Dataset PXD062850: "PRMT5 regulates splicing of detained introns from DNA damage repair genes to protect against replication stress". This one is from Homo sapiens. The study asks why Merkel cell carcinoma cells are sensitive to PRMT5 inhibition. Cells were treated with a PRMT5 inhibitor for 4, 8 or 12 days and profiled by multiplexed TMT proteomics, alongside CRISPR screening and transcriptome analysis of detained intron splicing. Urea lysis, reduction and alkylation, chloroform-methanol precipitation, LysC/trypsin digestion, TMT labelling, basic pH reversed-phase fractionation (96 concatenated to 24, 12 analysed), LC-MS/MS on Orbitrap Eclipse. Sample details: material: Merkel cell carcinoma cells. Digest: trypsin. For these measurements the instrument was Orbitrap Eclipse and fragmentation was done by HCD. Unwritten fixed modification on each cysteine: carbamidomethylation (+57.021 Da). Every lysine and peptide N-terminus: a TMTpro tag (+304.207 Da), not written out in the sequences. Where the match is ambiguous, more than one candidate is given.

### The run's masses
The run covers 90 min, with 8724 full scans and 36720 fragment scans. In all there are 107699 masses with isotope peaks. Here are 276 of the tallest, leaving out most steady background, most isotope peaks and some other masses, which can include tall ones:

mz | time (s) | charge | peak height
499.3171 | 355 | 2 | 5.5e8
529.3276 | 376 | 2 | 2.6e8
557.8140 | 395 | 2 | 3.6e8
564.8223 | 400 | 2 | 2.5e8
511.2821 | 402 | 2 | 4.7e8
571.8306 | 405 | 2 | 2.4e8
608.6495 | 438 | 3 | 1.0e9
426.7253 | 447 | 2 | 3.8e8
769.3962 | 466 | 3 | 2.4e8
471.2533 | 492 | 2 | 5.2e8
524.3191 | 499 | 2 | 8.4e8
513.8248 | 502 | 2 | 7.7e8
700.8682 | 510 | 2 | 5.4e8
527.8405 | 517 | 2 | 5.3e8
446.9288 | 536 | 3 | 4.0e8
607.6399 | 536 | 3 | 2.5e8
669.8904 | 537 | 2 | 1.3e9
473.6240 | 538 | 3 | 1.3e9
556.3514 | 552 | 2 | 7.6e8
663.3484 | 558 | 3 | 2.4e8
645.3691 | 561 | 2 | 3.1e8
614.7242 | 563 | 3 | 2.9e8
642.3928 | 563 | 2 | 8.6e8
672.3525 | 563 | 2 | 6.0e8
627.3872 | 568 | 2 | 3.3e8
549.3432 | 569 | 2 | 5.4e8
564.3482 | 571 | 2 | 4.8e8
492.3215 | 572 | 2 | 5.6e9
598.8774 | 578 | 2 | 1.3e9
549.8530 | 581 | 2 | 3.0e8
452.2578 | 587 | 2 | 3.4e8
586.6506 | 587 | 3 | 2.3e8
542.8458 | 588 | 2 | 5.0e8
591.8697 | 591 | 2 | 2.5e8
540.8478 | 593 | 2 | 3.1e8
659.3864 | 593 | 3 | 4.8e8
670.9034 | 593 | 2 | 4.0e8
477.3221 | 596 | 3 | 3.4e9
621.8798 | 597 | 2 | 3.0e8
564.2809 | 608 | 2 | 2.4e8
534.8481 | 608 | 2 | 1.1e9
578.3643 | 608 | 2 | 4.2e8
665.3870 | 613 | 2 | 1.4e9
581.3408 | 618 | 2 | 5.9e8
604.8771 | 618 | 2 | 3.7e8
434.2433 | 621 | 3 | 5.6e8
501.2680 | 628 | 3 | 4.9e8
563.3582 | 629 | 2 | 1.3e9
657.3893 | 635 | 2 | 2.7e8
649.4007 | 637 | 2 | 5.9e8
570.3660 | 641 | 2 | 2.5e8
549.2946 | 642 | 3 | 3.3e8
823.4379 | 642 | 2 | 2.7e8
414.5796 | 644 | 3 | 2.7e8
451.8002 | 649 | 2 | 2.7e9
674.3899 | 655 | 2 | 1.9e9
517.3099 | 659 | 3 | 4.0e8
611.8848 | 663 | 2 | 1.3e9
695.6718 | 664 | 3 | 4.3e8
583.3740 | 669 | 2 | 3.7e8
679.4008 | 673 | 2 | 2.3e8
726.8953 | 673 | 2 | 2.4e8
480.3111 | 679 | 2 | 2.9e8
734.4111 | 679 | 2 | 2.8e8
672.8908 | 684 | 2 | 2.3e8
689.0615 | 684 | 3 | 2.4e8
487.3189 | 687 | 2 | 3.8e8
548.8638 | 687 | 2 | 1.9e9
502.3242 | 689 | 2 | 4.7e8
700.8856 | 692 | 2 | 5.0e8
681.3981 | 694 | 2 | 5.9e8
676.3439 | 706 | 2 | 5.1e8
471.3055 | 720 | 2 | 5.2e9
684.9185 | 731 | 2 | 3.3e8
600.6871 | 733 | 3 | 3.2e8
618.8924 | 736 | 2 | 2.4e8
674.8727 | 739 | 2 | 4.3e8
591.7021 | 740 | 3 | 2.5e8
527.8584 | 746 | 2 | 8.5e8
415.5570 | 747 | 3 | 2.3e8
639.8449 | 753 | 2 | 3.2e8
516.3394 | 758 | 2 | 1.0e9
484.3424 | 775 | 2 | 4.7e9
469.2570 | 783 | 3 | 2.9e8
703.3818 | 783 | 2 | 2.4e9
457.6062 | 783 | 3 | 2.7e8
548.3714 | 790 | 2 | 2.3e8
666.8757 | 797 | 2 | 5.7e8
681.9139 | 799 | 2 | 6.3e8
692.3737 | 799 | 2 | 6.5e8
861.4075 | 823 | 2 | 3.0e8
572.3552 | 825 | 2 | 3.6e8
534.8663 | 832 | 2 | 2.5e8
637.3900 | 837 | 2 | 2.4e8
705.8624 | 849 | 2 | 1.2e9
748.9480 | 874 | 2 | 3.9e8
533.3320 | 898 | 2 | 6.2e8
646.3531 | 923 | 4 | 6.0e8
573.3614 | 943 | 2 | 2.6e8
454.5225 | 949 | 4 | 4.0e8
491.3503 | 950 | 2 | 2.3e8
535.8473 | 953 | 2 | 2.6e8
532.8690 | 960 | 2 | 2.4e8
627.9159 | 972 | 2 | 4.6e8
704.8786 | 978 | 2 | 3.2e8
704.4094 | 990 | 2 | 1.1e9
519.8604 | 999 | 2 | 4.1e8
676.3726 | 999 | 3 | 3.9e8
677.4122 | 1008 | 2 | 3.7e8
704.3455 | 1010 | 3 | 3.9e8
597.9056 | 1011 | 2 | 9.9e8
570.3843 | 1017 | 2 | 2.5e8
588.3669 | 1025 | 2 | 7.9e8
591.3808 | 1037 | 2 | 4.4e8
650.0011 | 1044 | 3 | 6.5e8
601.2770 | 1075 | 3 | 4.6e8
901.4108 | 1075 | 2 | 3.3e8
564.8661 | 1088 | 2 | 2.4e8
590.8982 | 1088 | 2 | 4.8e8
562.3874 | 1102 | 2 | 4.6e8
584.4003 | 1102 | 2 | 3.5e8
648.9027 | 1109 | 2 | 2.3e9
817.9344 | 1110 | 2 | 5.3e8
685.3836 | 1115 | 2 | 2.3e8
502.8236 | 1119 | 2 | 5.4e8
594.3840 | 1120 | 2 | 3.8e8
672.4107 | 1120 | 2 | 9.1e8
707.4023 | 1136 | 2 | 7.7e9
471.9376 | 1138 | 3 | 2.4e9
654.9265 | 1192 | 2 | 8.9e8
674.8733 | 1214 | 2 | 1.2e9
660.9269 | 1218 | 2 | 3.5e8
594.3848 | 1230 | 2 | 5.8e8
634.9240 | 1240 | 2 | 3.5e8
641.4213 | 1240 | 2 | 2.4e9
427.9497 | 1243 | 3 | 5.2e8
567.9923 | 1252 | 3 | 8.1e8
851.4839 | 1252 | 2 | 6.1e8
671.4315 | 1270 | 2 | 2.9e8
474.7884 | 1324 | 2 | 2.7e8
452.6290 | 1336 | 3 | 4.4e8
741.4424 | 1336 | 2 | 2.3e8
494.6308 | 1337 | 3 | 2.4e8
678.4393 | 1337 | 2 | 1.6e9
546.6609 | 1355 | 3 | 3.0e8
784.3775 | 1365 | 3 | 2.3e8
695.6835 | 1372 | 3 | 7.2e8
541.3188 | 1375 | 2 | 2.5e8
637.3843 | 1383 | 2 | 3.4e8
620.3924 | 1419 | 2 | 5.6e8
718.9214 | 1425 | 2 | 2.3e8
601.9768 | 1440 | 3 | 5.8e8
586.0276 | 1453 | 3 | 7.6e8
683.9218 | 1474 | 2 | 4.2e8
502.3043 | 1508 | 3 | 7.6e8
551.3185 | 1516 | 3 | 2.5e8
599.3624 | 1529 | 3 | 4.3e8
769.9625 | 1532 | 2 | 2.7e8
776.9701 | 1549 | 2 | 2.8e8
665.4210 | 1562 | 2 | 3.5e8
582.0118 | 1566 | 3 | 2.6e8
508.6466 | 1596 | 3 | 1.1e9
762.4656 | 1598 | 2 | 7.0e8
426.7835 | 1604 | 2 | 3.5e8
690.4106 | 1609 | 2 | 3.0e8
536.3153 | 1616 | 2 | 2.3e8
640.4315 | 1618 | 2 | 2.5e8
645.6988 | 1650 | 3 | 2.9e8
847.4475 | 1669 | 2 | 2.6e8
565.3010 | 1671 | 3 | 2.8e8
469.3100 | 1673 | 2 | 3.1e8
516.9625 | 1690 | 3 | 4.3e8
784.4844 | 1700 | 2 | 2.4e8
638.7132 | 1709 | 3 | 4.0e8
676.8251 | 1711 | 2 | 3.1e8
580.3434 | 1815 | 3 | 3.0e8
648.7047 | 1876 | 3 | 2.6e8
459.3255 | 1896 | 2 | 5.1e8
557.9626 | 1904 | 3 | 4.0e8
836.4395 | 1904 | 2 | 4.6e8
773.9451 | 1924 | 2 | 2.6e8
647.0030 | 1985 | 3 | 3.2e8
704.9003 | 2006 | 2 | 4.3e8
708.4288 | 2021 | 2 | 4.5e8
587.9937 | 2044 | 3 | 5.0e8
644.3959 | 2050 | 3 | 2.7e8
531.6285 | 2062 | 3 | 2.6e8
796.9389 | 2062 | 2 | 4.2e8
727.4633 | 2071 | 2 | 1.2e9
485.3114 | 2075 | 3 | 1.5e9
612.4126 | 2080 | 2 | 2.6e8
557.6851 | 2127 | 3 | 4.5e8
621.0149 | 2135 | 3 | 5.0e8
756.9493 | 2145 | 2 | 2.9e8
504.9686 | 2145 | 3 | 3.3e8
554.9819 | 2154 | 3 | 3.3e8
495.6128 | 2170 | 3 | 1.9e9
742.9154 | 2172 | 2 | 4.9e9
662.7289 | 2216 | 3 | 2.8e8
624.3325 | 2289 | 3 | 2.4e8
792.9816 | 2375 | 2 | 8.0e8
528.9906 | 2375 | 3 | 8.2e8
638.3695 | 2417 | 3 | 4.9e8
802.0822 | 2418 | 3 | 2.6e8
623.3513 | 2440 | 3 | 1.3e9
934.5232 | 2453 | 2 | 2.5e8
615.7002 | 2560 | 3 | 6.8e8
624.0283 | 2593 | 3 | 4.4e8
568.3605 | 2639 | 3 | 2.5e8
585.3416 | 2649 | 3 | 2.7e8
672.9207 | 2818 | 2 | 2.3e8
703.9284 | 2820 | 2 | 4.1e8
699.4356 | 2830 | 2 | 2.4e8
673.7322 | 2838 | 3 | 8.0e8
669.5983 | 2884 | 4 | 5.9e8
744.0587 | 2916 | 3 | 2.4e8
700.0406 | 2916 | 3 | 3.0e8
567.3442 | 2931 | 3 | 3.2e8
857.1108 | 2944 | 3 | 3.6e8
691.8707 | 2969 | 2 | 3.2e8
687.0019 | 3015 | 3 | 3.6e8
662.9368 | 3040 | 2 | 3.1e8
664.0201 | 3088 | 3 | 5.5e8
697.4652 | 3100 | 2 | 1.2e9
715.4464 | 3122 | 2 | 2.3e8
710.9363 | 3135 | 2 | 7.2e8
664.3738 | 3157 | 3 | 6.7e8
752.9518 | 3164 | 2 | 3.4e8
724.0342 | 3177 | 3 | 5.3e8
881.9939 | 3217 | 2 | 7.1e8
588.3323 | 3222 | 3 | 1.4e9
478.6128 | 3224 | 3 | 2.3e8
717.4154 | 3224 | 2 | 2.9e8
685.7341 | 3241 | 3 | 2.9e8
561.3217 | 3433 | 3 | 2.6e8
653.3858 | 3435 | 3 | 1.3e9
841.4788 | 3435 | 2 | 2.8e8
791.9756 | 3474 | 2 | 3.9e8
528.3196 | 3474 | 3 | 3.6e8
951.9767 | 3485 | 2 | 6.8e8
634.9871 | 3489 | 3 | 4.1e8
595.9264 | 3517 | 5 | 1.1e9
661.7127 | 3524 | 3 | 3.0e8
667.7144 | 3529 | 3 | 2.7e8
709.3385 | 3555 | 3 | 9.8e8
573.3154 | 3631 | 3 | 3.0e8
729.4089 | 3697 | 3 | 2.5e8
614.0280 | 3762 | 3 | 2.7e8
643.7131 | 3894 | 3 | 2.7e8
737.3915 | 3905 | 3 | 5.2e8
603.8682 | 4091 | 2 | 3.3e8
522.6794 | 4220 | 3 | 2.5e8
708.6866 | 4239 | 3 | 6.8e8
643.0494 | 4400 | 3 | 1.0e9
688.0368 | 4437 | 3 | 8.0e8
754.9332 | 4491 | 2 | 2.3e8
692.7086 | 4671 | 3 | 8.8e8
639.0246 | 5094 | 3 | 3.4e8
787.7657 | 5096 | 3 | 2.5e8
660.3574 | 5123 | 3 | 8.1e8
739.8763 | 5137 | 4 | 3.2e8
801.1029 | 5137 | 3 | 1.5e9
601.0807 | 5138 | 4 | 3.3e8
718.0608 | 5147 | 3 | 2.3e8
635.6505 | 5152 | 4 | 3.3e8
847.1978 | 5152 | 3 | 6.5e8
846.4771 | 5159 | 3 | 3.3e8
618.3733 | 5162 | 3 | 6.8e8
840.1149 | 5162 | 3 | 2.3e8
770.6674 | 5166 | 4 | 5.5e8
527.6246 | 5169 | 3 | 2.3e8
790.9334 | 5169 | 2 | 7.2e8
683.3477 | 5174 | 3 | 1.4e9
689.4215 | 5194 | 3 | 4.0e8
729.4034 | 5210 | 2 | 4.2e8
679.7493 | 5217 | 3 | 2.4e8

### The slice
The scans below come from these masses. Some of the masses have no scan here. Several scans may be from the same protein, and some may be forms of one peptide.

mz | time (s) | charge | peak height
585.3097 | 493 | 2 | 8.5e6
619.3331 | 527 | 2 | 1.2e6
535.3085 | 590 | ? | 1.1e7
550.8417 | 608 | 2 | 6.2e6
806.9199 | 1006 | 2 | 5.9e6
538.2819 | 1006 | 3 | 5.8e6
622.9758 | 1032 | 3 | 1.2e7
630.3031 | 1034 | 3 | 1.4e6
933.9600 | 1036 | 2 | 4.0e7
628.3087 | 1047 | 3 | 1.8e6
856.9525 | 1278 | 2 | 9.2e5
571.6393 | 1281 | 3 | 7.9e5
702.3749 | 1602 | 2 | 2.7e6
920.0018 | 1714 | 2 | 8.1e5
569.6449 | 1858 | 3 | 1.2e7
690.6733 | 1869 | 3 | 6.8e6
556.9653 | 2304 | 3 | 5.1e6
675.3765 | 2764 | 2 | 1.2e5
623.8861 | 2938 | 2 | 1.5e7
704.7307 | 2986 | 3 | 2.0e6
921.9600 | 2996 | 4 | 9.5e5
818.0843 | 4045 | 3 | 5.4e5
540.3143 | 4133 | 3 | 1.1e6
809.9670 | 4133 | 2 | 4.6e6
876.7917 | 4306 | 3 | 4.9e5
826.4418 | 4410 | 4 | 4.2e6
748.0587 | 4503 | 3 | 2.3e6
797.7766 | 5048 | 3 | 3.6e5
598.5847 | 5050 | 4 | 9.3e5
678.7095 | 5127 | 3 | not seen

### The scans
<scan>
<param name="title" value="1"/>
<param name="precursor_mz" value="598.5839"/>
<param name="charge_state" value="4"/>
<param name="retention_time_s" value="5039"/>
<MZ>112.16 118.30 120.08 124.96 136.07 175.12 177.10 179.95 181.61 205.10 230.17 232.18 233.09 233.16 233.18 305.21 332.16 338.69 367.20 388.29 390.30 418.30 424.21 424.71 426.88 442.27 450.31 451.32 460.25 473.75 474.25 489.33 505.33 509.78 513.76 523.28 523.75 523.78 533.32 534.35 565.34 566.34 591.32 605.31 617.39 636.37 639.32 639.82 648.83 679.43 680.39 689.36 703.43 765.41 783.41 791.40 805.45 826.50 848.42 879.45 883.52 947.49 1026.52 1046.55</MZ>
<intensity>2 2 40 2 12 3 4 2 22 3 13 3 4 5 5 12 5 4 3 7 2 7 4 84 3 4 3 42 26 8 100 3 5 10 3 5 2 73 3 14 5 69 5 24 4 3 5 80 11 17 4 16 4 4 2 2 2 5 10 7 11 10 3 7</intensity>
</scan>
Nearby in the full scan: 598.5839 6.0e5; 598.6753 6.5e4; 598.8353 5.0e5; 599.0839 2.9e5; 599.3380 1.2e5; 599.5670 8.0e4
First choice: HYAGDVVYSVIGFIDK
Probability: 99%
Competing matches: none in contention
Source protein: Unconventional myosin-Id (MYO1D, O94832)
Peaks accounted for:
b6++ 474.25
b5++ 424.71
b9-H2O++ 639.82
b7++ 523.78
y2 566.34
y1 451.32
imm F 120.08
b8++ 605.31
y3 679.43
b10-H2O++ 689.36
imm Y 136.07
cleaved tag 305.21
b9++ 648.83
y5 883.52
b6 947.49
b5 848.42
b7 1046.55
y4 826.50
internal-GF-CO 177.10
b1 442.27
b3++ 338.69
internal-GF 205.10
b4++ 367.20
b12++ 783.41

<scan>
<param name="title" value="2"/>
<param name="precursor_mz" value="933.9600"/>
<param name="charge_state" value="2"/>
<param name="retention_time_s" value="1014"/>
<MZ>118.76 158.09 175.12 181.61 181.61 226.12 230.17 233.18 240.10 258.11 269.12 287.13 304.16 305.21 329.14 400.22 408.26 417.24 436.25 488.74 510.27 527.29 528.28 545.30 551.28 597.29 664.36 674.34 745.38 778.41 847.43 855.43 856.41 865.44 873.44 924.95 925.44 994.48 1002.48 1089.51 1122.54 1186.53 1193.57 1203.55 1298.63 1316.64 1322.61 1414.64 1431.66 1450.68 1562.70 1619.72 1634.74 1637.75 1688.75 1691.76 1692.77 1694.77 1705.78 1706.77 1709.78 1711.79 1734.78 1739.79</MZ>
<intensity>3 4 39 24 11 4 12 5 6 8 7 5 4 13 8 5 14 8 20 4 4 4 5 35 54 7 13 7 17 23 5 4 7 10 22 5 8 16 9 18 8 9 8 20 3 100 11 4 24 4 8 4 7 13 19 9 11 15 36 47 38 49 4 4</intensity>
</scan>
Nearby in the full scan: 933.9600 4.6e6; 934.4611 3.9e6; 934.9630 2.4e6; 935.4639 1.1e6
First choice: MDLNSEQAEQLER
Probability: 99%
Competing matches: none in contention
Source protein: Protein FAM98B (FAM98B, Q52LJ0)
Peaks accounted for:
y11 1316.64
b2 551.28
y1 175.12
y4 545.30
y12 1431.66
b4 778.41
y7 873.44
y10 1203.55
b1 436.25
y9 1089.51
y6 745.38
b6 994.48
a1 408.26
b3 664.36
cleaved tag 305.21
b9 1322.61
b5 865.44
y10-NH3 1186.53
y8 1002.48
p-NH3++ 925.44
b8 1193.57
b7 1122.54
internal-EQ 258.11
internal-EQA 329.14
y3 417.24
y5 674.34
y7-NH3 856.41
internal-EQ-H2O 240.10
y3-NH3 400.22
p-H2O++ 924.95
b5-H2O 847.43
y4-NH3 528.28
y2-NH3 287.13
y2 304.16
y7-H2O 855.43
y12-NH3 1414.64
y4-H2O 527.29
b10 1450.68
y1-NH3 158.09
y11-H2O 1298.63

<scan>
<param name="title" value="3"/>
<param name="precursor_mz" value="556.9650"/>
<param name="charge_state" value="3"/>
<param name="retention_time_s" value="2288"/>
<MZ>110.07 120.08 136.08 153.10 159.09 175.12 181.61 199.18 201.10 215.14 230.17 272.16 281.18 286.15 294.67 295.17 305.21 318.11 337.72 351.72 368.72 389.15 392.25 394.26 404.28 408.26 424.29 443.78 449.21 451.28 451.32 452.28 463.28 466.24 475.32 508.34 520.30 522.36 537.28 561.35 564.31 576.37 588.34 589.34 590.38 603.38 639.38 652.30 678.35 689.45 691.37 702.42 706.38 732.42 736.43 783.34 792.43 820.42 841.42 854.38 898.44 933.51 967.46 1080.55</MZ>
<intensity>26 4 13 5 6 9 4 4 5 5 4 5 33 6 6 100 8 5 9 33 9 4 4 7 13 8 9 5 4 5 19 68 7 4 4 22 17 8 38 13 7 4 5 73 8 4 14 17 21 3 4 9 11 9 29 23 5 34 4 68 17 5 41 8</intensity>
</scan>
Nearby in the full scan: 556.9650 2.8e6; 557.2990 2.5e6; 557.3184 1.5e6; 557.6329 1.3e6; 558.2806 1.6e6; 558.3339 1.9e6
First choice: FHLIAMDAYQR
Probability: 99%
Competing matches: none in contention
Source protein: Protein FRA10AC1 (FRA10AC1, Q70Z53)
Peaks accounted for:
b2++ 295.17
b2 589.34
b1 452.28
y7 854.38
y8 967.46
y4 537.28
b3++ 351.72
imm H 110.07
y6 783.34
y5 652.30
imm Y 136.08
a2 561.35
y1 175.12
b3 702.42
a1 424.29
b4++ 408.26
y9 1080.55
cleaved tag 305.21
y2-NH3 286.15
b5++ 443.78
internal-AMD 318.11
y3-NH3 449.21
imm F 120.08
y3 466.24
internal-AMDA 389.15

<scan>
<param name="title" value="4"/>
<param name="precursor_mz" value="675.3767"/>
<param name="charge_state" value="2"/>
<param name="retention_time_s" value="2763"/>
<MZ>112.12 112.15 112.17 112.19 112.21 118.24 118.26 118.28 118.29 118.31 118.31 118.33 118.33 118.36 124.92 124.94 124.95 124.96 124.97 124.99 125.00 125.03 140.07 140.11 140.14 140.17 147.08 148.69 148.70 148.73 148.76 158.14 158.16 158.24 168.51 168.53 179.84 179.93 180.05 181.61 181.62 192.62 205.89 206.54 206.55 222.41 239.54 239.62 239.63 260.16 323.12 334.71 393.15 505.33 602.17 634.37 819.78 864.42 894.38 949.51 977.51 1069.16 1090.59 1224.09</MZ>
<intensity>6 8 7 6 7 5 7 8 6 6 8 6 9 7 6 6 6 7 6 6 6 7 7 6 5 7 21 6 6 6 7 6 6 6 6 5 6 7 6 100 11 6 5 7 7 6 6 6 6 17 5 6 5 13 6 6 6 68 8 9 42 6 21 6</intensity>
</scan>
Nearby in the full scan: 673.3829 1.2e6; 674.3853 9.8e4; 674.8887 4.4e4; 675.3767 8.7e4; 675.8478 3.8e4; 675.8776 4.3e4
First choice: TVEDDLLLQ
Probability: 99%
Competing matches: none in contention
Source protein: Protein FRA10AC1 (FRA10AC1, Q70Z53)
Peaks accounted for:
b5 864.42
b6 977.51
b7 1090.59
y1 147.08
y2 260.16
b2 505.33
a6 949.51
b3 634.37

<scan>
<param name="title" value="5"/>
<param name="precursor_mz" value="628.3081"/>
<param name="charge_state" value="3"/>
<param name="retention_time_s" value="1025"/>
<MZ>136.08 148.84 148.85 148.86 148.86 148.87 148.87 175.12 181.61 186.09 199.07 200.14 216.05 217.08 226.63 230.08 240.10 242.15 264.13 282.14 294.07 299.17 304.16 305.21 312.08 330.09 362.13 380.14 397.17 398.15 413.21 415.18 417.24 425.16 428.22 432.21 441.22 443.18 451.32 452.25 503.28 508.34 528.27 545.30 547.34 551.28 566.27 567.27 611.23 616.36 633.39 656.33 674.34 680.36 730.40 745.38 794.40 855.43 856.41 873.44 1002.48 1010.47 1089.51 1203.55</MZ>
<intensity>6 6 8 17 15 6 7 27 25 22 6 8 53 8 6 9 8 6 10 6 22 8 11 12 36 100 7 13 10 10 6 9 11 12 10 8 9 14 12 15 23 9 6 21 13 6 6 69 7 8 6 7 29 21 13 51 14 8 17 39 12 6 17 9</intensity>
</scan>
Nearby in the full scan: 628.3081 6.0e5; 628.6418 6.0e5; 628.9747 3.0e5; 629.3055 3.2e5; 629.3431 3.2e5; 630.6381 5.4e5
Relative to scan 2, this peptide measures about 16.00 Da heavier. Recurring here: that scan's y3, y4, y5, y6, y7, y8, y9 and y10. Moved by the same mass: scan 2's b1 to 452.25, b2 to 567.27, b3 to 680.36, b4 to 794.40, b6 to 1010.47.
First choice: M[Oxidation]DLNSEQAEQLER
Probability: 99%
Competing matches: none in contention
Source protein: Protein FAM98B (FAM98B, Q52LJ0)
Peaks accounted for:
b2 567.27
y6 745.38
y7 873.44
y5 674.34
y1 175.12
b2-CH4SO 503.28
b3 680.36
y4 545.30
y9 1089.51
y7-NH3 856.41
b1 452.25
b4 794.40
b4-CH4SO 730.40
cleaved tag 305.21
y8 1002.48
y3 417.24
y2 304.16
y7-H2O++ 428.22
y10 1203.55
y7-H2O 855.43
b3-CH4SO 616.36
y5-H2O 656.33
b6 1010.47
y4-NH3 528.27

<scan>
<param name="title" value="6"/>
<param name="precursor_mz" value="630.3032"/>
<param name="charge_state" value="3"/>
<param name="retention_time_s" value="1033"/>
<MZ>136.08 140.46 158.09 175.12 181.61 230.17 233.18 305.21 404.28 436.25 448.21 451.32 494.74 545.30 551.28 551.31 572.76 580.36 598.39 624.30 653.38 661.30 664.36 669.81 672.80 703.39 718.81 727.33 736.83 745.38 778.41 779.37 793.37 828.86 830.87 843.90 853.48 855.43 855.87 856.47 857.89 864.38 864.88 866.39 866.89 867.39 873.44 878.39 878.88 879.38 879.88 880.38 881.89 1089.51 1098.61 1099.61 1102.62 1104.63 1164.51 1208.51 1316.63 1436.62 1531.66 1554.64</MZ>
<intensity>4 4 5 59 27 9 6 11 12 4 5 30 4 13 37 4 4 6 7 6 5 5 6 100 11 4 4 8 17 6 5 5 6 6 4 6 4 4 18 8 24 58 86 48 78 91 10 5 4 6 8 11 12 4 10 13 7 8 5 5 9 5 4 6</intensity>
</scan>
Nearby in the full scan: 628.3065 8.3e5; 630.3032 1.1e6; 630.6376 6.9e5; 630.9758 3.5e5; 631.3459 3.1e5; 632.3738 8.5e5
Compared with scan 2, this peptide measures about 21.98 Da heavier. Shared peaks include that scan's b1, b2, b3, b4, y1, y4, y6 and y7.
First choice: MDLNSEQAEQLER plus a sodium ion in place of a proton (+21.982 Da), site not determined
Probability: 90%
Competing matches: none in contention
Source protein: Protein FAM98B (FAM98B, Q52LJ0)
Peaks accounted for:
y11++ 669.81
y1 175.12
b2 551.28
y4 545.30
cleaved tag 305.21
y7 873.44
y12++ 727.33
b3 664.36
p-H2O+++ 624.30
y6 745.38
y10-NH3 1208.51
b4 778.41
y1-NH3 158.09
y11-NH3++ 661.30
y12-NH3 1436.62
y12-NH3++ 718.81
y7-H2O 855.43
b1 436.25

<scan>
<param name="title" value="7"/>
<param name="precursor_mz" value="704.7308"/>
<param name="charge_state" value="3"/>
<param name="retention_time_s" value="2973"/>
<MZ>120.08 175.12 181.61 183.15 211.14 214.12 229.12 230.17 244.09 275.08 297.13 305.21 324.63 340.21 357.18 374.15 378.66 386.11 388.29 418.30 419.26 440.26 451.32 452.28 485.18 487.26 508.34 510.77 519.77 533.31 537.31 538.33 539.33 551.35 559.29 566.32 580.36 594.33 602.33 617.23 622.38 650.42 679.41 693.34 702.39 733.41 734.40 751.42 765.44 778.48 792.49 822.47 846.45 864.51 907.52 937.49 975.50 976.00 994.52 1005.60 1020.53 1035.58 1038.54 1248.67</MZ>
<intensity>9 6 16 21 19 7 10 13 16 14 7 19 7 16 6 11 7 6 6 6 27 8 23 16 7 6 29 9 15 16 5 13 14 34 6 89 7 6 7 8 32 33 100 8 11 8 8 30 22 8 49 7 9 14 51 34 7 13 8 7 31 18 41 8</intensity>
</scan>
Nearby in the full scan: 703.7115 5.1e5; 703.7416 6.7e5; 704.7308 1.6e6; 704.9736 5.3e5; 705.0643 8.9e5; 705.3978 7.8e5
First choice: FVVDGDTPLIENGK
Probability: 99%
Competing matches: none in contention
Source protein: Unconventional myosin-Id (MYO1D, O94832)
Peaks accounted for:
b7 1038.54
b6 937.49
b2 551.35
b3 650.42
y3 622.38
b7-H2O 1020.53
y4 751.42
y2 508.34
y1 451.32
b4 765.44
cleaved tag 305.21
b1 452.28
y5 864.51
imm F 120.08
y4-NH3 734.40
b9 1248.67
y4-H2O 733.41
b5 822.47
internal-IEN 357.18

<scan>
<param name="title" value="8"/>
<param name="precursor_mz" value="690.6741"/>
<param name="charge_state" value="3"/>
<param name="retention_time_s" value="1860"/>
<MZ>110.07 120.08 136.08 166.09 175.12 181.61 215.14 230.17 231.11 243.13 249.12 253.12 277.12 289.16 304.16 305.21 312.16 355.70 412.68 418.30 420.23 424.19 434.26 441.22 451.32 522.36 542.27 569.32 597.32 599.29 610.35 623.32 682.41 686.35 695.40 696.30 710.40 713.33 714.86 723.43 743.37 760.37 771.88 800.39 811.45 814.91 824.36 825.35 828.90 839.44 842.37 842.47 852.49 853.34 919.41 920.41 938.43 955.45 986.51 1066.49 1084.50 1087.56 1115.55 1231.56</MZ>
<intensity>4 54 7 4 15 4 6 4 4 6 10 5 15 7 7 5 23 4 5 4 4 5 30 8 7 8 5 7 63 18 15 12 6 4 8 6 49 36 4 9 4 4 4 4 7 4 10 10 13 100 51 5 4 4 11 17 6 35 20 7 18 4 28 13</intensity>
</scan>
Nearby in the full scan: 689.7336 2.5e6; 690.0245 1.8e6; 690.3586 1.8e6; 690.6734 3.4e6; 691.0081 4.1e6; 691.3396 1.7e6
First choice: EYLEFEIENGTHER
Probability: 99%
Competing matches: none in contention
Source protein: Pre-mRNA-processing factor 39 (PRPF39, Q86UA1)
Peaks accounted for:
b4 839.44
b2 597.32
imm F 120.08
y7 842.37
b3 710.40
y6 713.33
y8 955.45
b1 434.26
b6 1115.55
b5 986.51
y5 599.29
y9 1084.50
y1 175.12
internal-EF 277.12
y10 1231.56
y7-H2O 824.36
internal-EF-CO 249.12
y7-NH3 825.35
y3 441.22
y2 304.16
imm Y 136.08
y9-H2O 1066.49
a2 569.32
a4 811.45
a3 682.41
internal-LE 243.13
internal-LE-CO 215.14
y6-NH3 696.30
y8-NH3 938.43
y4 542.27
cleaved tag 305.21
y7-H2O++ 412.68
y3-NH3 424.19
imm H 110.07
a6 1087.56

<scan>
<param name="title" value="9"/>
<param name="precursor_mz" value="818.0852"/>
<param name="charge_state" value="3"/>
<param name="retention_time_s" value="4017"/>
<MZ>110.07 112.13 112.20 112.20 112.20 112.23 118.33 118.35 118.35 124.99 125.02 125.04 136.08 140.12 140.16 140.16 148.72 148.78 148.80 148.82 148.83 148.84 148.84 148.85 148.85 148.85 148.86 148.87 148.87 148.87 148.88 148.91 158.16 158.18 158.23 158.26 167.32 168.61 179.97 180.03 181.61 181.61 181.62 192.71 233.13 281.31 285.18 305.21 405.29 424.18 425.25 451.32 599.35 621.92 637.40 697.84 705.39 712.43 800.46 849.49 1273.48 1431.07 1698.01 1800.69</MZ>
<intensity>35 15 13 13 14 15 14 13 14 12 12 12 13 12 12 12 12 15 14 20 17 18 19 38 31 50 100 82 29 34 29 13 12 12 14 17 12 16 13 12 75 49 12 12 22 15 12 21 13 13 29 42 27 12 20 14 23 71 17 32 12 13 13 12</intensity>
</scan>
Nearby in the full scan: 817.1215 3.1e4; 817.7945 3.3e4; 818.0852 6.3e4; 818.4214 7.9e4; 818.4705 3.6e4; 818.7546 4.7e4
First choice: FFIHYPYCYGYWK
Probability: 98%
Competing matches: none in contention
Source protein: Pre-mRNA-processing factor 39 (PRPF39, Q86UA1)
Peaks accounted for:
b3 712.43
y1 451.32
imm H 110.07
b4 849.49
b4++ 425.25
b2 599.35
cleaved tag 305.21
y2 637.40
y3 800.46
imm Y 136.08

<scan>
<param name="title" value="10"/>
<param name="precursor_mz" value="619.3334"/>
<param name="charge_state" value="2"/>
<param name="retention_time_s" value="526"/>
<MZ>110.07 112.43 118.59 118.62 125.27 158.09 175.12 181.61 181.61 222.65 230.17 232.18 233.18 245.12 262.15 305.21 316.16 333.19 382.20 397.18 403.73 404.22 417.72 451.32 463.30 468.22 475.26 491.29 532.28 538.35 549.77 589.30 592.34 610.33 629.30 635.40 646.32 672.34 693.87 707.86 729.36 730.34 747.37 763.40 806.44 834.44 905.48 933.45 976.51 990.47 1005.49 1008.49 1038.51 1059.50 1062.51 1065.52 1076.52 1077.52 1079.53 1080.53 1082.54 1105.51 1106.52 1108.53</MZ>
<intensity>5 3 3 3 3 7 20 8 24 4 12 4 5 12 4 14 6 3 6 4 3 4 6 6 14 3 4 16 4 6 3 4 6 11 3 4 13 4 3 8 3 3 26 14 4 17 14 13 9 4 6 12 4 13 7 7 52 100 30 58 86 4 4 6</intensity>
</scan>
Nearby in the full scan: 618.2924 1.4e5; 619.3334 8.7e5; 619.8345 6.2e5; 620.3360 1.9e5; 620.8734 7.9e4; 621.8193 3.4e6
First choice: MAAAAGGAASR
Probability: 90%
Competing matches: none in contention
Source protein: Homeobox protein goosecoid-2 (GSC2, O15499)
Peaks accounted for:
y1 175.12
b7 834.44
cleaved tag 305.21
b8 905.48
y2-NH3 245.12
p-H2O++ 610.33
b9 976.51
y1-NH3 158.09
y3-NH3 316.16
a7 806.44
y7 589.30
y4 404.22
y2 262.15
y3 333.19

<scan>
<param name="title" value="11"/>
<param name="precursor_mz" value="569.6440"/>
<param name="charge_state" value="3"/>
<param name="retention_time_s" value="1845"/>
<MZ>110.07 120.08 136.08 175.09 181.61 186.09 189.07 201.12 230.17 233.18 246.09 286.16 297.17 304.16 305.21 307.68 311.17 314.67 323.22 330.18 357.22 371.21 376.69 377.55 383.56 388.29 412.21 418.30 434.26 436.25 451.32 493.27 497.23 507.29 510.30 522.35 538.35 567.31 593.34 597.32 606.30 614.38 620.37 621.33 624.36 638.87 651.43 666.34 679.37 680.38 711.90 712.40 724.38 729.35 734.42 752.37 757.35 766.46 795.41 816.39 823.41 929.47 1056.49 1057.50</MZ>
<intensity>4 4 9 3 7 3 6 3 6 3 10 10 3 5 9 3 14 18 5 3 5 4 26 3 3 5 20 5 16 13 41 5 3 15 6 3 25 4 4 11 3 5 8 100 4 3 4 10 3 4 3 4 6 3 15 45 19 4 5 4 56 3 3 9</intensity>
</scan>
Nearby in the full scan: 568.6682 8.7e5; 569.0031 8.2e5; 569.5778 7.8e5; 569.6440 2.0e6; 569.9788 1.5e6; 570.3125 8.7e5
First choice: EYCIADLSK
Probability: 99%
Competing matches: none in contention
Source protein: Protein FRA10AC1 (FRA10AC1, Q70Z53)
Peaks accounted for:
y1 451.32
y2 538.35
b3 757.35
b1 434.26
b2 597.32
cleaved tag 305.21
imm Y 136.08
y4 766.46
y3 651.43
b6 1056.49
a3 729.35

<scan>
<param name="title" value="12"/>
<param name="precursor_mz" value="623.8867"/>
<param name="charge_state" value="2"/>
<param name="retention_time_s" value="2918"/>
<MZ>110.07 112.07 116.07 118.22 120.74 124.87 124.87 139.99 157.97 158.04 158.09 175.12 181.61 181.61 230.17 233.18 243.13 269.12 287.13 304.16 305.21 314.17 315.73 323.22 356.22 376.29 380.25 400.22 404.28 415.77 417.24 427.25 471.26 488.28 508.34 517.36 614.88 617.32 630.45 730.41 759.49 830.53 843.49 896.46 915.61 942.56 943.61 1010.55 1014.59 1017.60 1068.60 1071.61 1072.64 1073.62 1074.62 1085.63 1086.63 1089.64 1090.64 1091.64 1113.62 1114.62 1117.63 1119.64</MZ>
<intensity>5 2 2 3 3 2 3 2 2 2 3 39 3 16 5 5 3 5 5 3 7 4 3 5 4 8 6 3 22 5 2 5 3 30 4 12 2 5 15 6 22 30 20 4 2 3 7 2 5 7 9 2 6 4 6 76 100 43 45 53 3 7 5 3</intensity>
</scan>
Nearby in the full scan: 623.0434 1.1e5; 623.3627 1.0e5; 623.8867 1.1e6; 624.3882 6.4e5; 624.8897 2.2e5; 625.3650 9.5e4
First choice: VLLEAIER
Probability: 99%
Competing matches: none in contention
Source protein: Pre-mRNA-processing factor 39 (PRPF39, Q86UA1)
Peaks accounted for:
y1 175.12
y4 488.28
b5 830.53
b4 759.49
b1 404.28
y7 843.49
b3 630.45
b2 517.36
a1 376.29
b6 943.61
cleaved tag 305.21
y6 730.41
b7 1072.64
internal-LLEA 427.25
y2-NH3 287.13
y5 617.32
internal-LEA 314.17
internal-LLE 356.22
y2 304.16
y3-NH3 400.22
y1-NH3 158.09
y4-NH3 471.26
a6 915.61
p-H2O++ 614.88
y3 417.24

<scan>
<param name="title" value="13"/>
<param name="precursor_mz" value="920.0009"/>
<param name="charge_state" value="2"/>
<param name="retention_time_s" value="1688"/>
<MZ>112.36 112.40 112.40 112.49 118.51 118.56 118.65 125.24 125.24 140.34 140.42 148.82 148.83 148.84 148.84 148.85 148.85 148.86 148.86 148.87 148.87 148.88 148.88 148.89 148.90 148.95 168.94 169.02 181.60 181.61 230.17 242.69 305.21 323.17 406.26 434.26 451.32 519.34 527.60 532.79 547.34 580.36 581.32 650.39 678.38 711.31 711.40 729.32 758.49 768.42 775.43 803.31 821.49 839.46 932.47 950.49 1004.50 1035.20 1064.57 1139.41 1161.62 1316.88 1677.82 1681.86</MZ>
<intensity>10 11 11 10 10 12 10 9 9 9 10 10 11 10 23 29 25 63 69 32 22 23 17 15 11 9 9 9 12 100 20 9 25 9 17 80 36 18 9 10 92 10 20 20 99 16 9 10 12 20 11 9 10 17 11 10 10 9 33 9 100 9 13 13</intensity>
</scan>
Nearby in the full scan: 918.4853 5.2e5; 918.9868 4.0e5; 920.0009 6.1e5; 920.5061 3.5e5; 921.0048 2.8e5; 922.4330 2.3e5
First choice: ELMPPQAGMEK
Probability: 99%
Competing matches: none in contention
Source protein: Deubiquitinating protein VCPIP1 (VCPIP1, Q96JH7)
Peaks accounted for:
y8 1161.62
b3 678.38
b2 547.34
b1 434.26
y1 451.32
y7 1064.57
cleaved tag 305.21
y8++ 581.32
y4 768.42
a3 650.39
a2 519.34
y5 839.46
a1 406.26
b4 775.43
y6-NH3 950.49
y2 580.36
y7++ 532.79
y3 711.40
internal-PPQ 323.17

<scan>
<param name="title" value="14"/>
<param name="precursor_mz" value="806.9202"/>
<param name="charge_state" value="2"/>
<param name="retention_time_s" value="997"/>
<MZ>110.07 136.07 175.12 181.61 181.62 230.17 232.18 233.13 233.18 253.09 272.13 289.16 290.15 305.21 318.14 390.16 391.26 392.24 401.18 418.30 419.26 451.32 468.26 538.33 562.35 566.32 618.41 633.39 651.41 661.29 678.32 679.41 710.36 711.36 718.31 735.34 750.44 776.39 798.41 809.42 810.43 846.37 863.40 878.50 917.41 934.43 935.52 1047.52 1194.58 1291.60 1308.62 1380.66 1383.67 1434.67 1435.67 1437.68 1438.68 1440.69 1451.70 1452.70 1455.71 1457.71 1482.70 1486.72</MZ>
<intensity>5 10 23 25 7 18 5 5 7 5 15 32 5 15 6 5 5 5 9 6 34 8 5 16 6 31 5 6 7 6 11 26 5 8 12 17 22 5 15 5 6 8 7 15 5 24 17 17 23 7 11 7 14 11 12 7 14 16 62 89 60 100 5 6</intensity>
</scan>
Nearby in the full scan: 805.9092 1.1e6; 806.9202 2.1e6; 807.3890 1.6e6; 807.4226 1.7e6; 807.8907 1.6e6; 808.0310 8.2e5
First choice: NFIAQGPYENR
Probability: 99%
Competing matches: none in contention
Source protein: V-type proton ATPase subunit B, brain isoform (ATP6V1B2, P21281)
Peaks accounted for:
b1 419.26
y2 289.16
b2 566.32
b3 679.41
y8 934.43
y1 175.12
y10 1194.58
b4 750.44
b6 935.52
y6 735.34
y9 1047.52
a2 538.33
b5 878.50
p-NH3++ 798.41
cleaved tag 305.21
y2-NH3 272.13
y6-NH3 718.31
y5 678.32
imm Y 136.07
y3-NH3 401.18
y7-NH3 846.37
y7 863.40
a3 651.41
y5-NH3 661.29
internal-GPY 318.14
y8-NH3 917.41
a1 391.26
internal-PYE 390.16

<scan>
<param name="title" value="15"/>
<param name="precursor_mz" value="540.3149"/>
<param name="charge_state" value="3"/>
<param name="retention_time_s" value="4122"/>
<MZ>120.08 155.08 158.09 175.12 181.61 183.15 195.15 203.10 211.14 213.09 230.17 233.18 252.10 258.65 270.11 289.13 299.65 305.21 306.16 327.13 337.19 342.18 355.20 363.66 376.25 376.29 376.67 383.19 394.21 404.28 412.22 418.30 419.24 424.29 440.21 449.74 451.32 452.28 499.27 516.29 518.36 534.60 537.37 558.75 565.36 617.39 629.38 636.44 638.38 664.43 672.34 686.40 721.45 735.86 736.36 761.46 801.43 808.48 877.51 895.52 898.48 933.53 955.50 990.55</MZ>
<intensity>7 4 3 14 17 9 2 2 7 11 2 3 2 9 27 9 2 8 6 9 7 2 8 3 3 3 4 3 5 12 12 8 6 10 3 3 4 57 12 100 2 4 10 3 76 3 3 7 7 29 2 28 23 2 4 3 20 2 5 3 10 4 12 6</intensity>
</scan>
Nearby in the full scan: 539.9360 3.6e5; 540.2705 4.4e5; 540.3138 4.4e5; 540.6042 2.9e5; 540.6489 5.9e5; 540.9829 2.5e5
First choice: FLVGPDGIPIMR
Probability: 99%
Competing matches: none in contention
Source protein: Glutathione peroxidase 3 (GPX3, P22352)
Peaks accounted for:
y4 516.29
b2 565.36
b1 452.28
b3 664.43
y6 686.40
internal-GPD 270.11
b4 721.45
y7 801.43
y1 175.12
y9 955.50
y4-NH3 499.27
internal-PD 213.09
a2 537.37
a1 424.29
y8 898.48
internal-IP-CO 183.15
y2-NH3 289.13
internal-GPDG 327.13
y4++ 258.65
cleaved tag 305.21
imm F 120.08
a3 636.44
internal-IP 211.14
b7 990.55
y2 306.16
y3 419.24
b6 933.53
internal-GP 155.08
y8++ 449.74
y1-NH3 158.09
y5 629.38
internal-PDGI 383.19
internal-PIM 342.18

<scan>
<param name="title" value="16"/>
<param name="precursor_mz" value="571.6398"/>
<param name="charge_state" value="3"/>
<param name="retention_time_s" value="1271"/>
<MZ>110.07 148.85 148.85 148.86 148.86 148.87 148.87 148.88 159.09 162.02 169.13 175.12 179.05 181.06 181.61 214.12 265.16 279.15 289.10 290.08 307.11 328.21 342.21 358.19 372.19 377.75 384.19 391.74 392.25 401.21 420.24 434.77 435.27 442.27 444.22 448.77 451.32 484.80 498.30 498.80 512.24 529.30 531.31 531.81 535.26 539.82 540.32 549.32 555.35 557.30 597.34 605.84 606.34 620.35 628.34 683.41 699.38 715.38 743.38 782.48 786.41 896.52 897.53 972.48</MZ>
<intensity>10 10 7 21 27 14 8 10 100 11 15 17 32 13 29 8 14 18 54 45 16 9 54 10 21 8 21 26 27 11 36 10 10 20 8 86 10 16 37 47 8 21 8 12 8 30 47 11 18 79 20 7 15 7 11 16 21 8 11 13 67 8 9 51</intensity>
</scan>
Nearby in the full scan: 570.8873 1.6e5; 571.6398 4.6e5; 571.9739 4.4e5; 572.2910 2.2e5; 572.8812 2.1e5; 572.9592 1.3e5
First choice: HLQVNVTNPVQC
Probability: 99%
Competing matches: none in contention
Source protein: Unconventional myosin-Id (MYO1D, O94832)
Peaks accounted for:
b5++ 448.77
y2-H2O 289.10
b3++ 342.21
y2-NH3 290.08
b6++ 498.30
y1 179.05
b7-H2O++ 539.82
b4++ 391.74
b1 442.27
b2 555.35
b3 683.41
y2 307.11
b4 782.48
imm H 110.07
b5 iso1 897.53
b5 896.52
b8++ 605.84

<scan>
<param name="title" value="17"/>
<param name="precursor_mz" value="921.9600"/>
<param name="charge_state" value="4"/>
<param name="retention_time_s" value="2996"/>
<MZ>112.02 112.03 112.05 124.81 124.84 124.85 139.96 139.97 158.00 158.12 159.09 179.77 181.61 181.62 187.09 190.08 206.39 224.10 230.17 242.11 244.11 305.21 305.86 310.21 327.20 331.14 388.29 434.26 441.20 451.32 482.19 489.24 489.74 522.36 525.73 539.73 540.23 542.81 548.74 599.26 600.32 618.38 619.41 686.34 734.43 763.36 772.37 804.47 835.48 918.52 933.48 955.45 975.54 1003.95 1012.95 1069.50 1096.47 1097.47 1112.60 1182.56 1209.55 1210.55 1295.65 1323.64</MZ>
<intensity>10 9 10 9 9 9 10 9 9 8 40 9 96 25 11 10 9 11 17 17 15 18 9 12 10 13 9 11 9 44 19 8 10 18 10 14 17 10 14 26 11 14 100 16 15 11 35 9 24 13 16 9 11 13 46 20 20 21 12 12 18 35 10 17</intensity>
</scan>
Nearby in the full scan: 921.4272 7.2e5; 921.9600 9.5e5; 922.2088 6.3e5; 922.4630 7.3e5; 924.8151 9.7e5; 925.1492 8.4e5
First choice: ELASVNGHSGDDGPPGDDLPSGIEDITDPAK as its M+1 isotope
Probability: 99%
Competing matches: none in contention
Source protein: Pre-mRNA-processing factor 39 (PRPF39, Q86UA1)
Peaks accounted for:
y3 619.41
b18++ 1012.95
y1 451.32
b13++ 772.37
internal-PSGIED 599.26
y5 835.48
b19++ 1069.50
internal-PPGDD 482.19
cleaved tag 305.21
y2 522.36
internal-PSG 242.11
b11++ 686.34
y4 734.43
b3 618.38
b18-H2O++ 1003.95
b6 918.52
b8 1112.60
y3++ 310.21
internal-PSG-H2O 224.10
b1 434.26
b7 975.54
b13-H2O++ 763.36
b9++ 600.32
b5 804.47
b17++ 955.45
internal-DDLP 441.20

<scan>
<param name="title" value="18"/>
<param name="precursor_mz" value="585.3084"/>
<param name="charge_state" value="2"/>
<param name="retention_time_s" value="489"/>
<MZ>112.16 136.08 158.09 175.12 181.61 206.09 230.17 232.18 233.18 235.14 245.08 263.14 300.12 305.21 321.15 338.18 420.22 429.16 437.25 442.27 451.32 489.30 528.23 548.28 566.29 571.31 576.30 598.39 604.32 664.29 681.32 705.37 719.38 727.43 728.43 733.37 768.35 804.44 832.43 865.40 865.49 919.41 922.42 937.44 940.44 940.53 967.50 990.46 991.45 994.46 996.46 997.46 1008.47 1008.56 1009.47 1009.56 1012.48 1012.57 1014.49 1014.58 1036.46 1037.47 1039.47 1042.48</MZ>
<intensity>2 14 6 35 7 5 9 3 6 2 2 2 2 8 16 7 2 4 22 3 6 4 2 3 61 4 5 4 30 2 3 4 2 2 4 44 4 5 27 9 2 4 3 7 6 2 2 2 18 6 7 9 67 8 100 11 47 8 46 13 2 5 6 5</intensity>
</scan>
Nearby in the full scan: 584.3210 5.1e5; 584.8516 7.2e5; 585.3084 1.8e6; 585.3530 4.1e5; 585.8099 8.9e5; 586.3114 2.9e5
First choice: PSDEVYR
Probability: 99%
Competing matches: none in contention
Source protein: Pre-mRNA-processing factor 39 (PRPF39, Q86UA1)
Peaks accounted for:
y4 566.29
b4 733.37
y1 175.12
b3 604.32
b5 832.43
y3 437.25
y2-NH3 321.15
imm Y 136.08
cleaved tag 305.21
y2 338.18
y1-NH3 158.09
a5 804.44
p-H2O++ 576.30
y6 768.35
a4 705.37
b2 489.30
y5 681.32
y4-H2O 548.28
y5-NH3 664.29
y3-NH3 420.22

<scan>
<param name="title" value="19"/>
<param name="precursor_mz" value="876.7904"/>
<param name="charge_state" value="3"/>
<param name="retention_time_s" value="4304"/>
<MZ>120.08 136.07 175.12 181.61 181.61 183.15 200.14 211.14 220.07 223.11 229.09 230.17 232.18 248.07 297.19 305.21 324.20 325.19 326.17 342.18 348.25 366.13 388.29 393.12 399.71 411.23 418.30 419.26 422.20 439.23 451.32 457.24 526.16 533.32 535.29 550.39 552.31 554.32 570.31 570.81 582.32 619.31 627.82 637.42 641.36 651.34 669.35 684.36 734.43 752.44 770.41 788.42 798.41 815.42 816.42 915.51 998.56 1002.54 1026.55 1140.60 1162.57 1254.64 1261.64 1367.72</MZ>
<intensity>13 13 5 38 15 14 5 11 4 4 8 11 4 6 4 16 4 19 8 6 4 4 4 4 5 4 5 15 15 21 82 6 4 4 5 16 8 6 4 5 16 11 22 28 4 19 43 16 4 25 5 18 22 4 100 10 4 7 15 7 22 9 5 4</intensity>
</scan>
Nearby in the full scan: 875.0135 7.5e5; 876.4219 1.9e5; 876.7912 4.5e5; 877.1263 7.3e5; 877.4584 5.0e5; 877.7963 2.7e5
First choice: NYSFPLNNLVCSYDSVK
Probability: 99%
Competing matches: none in contention
Source protein: Deubiquitinating protein VCPIP1 (VCPIP1, Q96JH7)
Peaks accounted for:
b4 816.42
y1 451.32
b3 669.35
y3 637.42
y4 752.44
b4-H2O 798.41
y7 1162.57
internal-PLNN 439.23
b3-H2O 651.34
internal-PLN 325.19
a4 788.42
cleaved tag 305.21
b2 582.32
y2 550.39
b1 419.26
b6 1026.55
internal-PL-CO 183.15
imm F 120.08
imm Y 136.07
internal-PL 211.14
y5 915.51
b8 1254.64
internal-PLNNL 552.31
internal-NN 229.09
y6 1002.54
b7 1140.60
internal-LNN 342.18
a2 554.32
internal-CS 248.07
y8 1261.64
a3 641.36
b9 1367.72
internal-CS-CO 220.07
internal-CSYD 526.16
internal-SYD 366.13
y4-H2O 734.43
a6 998.56

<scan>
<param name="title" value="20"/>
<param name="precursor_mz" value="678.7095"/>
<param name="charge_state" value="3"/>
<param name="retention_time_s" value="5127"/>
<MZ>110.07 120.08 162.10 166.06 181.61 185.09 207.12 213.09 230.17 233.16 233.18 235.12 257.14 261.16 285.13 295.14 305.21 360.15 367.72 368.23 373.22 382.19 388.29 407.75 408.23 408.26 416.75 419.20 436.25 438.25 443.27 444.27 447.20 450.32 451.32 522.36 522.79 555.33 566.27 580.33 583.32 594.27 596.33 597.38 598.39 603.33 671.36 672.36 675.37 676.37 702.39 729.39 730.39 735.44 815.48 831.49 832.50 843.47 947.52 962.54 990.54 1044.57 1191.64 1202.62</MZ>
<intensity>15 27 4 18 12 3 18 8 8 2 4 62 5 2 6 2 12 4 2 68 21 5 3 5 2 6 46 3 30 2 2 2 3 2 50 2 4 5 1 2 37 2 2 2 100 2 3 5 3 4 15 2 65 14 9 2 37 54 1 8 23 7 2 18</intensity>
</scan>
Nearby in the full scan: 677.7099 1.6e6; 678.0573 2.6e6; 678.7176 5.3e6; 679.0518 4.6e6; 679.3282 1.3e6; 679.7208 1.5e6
First choice: MFFLFPDPHFK
Probability: 99%
Competing matches: none in contention
Source protein: tRNA (guanine-N(7)-)-methyltransferase (METTL1, Q9UBP6)
Peaks accounted for:
y2 598.39
y3++ 368.23
b3 730.39
internal-PH 235.12
b4 843.47
y1 451.32
y4++ 416.75
y4 832.50
b2 583.32
b1 436.25
imm F 120.08
b5 990.54
b7 1202.62
internal-PH-CO 207.12
imm H 110.07
a3 702.39
y3 735.44
cleaved tag 305.21
y4-NH3 815.48
internal-PD 213.09
a5 962.54
y6 1044.57
internal-HF 285.13
a1 408.26
a2 555.33
internal-HF-CO 257.14
internal-PHF 382.19
internal-FPD 360.15
y6++ 522.79
internal-PDPH 447.20
internal-PD-CO 185.09
y7++ 596.33
internal-FF 295.14
internal-FL 261.16
y7 1191.64
internal-FFL 408.23
internal-PDPHF 594.27
internal-FL-CO 233.16
y5 947.52

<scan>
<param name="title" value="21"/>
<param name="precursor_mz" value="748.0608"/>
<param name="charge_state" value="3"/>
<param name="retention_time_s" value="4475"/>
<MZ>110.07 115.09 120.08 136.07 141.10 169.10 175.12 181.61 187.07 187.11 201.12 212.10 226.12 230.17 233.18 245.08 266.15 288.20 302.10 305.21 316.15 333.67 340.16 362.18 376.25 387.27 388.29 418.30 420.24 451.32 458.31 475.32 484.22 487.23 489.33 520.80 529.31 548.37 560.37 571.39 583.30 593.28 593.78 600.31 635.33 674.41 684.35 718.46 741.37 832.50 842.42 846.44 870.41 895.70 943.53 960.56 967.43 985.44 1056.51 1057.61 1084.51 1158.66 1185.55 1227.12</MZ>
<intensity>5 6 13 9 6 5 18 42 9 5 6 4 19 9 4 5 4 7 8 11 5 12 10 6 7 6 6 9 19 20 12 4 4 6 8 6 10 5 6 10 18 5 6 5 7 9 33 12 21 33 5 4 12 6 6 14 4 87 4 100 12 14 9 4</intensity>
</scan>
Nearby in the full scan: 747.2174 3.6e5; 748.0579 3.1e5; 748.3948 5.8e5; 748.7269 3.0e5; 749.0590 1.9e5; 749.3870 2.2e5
First choice: DYTGEDVTPQNFLAVLR
Probability: 99%
Competing matches: none in contention
Source protein: Legumain (LGMN, Q99538)
Peaks accounted for:
y9 1057.61
b6 985.44
b3 684.35
y7 832.50
b4 741.37
b1 420.24
internal-PQ 226.12
b2 583.30
y1 175.12
y10 1158.66
y8 960.56
imm F 120.08
y6 718.46
b5 870.41
y4 458.31
b7 1084.51
cleaved tag 305.21
y5 571.39
y9++ 529.31
internal-PQN 340.16
internal-GE 187.07
b8 1185.55
imm Y 136.07
internal-GED 302.10
y2 288.20
internal-VT 201.12
y8-NH3 943.53
y3 387.27
internal-PQNF 487.23
y9-NH3++ 520.80
internal-DVT 316.15
internal-PQNFL 600.31
internal-ED 245.08
a5 842.42
b6-H2O 967.43
a7 1056.51

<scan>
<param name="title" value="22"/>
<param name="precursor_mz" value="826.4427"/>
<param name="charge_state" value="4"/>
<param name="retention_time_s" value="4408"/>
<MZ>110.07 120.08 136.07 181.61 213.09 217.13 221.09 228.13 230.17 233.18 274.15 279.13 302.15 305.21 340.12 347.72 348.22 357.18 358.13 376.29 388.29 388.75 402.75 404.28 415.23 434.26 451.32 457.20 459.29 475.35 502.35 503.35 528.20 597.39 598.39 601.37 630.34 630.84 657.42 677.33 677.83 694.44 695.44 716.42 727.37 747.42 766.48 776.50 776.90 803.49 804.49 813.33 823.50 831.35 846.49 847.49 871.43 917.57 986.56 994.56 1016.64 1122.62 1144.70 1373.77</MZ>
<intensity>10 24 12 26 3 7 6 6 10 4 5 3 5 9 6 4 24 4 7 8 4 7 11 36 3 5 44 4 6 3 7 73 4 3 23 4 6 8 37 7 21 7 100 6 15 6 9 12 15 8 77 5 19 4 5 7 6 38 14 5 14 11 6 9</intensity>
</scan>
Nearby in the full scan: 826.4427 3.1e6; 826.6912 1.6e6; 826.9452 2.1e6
First choice: VVPGFIVQGGDPTGTGSGGESIYGAPFK
Probability: 99%
Competing matches: none in contention
Source protein: Spliceosome-associated protein CWC27 homolog (CWC27, Q6UX04)
Peaks accounted for:
y3 695.44
b5 804.49
b2 503.35
y1 451.32
b6 917.57
b4 657.42
b1 404.28
imm F 120.08
y3++ 348.22
y2 598.39
y5 823.50
y6 986.56
b7 1016.64
imm Y 136.07
a5 776.50
b11 1373.77
cleaved tag 305.21
y4 766.48
a1 376.29
internal-QGGD 358.13
internal-VQ 228.13
b8 1144.70
internal-YG 221.09
internal-PGF 302.15
internal-PTGT 357.18
internal-PGFI 415.23
internal-DP 213.09
a2 475.35

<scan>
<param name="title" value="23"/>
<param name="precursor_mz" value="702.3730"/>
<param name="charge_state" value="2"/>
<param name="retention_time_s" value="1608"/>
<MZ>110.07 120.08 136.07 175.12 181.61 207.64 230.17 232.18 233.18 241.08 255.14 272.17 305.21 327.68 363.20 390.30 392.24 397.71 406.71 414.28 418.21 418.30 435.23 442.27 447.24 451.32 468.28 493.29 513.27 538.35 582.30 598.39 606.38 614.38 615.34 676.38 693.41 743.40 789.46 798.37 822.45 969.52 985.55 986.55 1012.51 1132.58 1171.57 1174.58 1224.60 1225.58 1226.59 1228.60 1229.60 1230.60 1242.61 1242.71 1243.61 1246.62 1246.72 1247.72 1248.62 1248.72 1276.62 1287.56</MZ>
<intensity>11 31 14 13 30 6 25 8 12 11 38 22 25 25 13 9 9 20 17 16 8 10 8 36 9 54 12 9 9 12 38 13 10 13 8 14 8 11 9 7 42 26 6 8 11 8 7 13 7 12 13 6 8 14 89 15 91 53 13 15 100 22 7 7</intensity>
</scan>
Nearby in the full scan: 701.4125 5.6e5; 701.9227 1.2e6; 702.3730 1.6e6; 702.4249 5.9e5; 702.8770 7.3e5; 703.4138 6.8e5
First choice: STLSEFYPR
Probability: 99%
Competing matches: none in contention
Source protein: V-type proton ATPase subunit B, brain isoform (ATP6V1B2, P21281)
Peaks accounted for:
b5 822.45
y2-NH3 255.14
y4 582.30
imm F 120.08
b6 969.52
cleaved tag 305.21
y2 272.17
imm Y 136.07
y1 175.12
y8 1012.51
b3 606.38
b1 392.24
b2 493.29
b4 693.41
y3 435.23
y3-NH3 418.21
b7 1132.58
y6 798.37

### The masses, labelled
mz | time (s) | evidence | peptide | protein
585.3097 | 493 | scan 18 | PSDEVYR | PRPF39
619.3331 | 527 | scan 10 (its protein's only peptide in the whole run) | MAAAAGGAASR | GSC2 (rests on one peptide)
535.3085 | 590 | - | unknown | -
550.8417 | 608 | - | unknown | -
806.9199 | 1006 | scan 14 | NFIAQGPYENR | ATP6V1B2
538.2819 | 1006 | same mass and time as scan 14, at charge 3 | NFIAQGPYENR | ATP6V1B2
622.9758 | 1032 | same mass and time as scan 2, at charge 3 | MDLNSEQAEQLER | FAM98B
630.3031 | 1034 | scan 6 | MDLNSEQAEQLER and a sodium ion in place of a proton (+21.982 Da), position not fixed by the fragments | FAM98B
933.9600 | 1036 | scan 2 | MDLNSEQAEQLER | FAM98B
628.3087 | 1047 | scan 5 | M[Oxidation]DLNSEQAEQLER | FAM98B
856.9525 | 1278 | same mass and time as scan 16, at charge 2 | HLQVNVTNPVQC | MYO1D
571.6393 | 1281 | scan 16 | HLQVNVTNPVQC | MYO1D
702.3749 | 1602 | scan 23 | STLSEFYPR | ATP6V1B2
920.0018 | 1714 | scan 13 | ELMPPQAGMEK | VCPIP1
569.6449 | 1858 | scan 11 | EYCIADLSK | FRA10AC1
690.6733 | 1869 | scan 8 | EYLEFEIENGTHER | PRPF39
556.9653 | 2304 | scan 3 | FHLIAMDAYQR | FRA10AC1
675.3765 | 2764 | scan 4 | TVEDDLLLQ | FRA10AC1
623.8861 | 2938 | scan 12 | VLLEAIER | PRPF39
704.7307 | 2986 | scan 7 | FVVDGDTPLIENGK | MYO1D
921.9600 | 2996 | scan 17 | ELASVNGHSGDDGPPGDDLPSGIEDITDPAK as its M+1 isotope | PRPF39
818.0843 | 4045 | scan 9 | FFIHYPYCYGYWK | PRPF39
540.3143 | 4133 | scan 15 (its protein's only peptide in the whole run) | FLVGPDGIPIMR | GPX3 (rests on one peptide)
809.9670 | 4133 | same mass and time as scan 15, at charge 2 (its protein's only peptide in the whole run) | FLVGPDGIPIMR | GPX3 (rests on one peptide)
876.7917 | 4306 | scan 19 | NYSFPLNNLVCSYDSVK | VCPIP1
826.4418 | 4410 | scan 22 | VVPGFIVQGGDPTGTGSGGESIYGAPFK | CWC27
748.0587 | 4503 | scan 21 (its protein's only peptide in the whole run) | DYTGEDVTPQNFLAVLR | LGMN (rests on one peptide)
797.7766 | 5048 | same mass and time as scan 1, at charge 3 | HYAGDVVYSVIGFIDK | MYO1D
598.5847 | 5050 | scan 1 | HYAGDVVYSVIGFIDK | MYO1D
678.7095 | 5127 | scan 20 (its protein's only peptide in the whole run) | MFFLFPDPHFK | METTL1 (rests on one peptide)

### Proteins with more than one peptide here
- Scans 1, 7 and 16: 3 peptides of Unconventional myosin-Id (MYO1D, O94832). These scans cover residues 282-295, 507-522 and 959-970 of its 1006 residues.
- Scans 3, 4 and 11: 3 peptides of Protein FRA10AC1 (FRA10AC1, Q70Z53). These scans cover residues 27-35, 66-76 and 142-150 of its 315 residues.
- Scans 8, 9, 12, 17 and 18: 5 peptides of Pre-mRNA-processing factor 39 (PRPF39, Q86UA1). These scans cover residues 121-133, 147-153, 271-301, 358-371 and 515-522 of its 669 residues.
- Scans 13 and 19: 2 peptides of Deubiquitinating protein VCPIP1 (VCPIP1, Q96JH7). These scans cover residues 507-523 and 825-835 of its 1222 residues.
- Scans 14 and 23: 2 peptides of V-type proton ATPase subunit B, brain isoform (ATP6V1B2, P21281). These scans cover residues 461-471 and 498-506 of its 511 residues.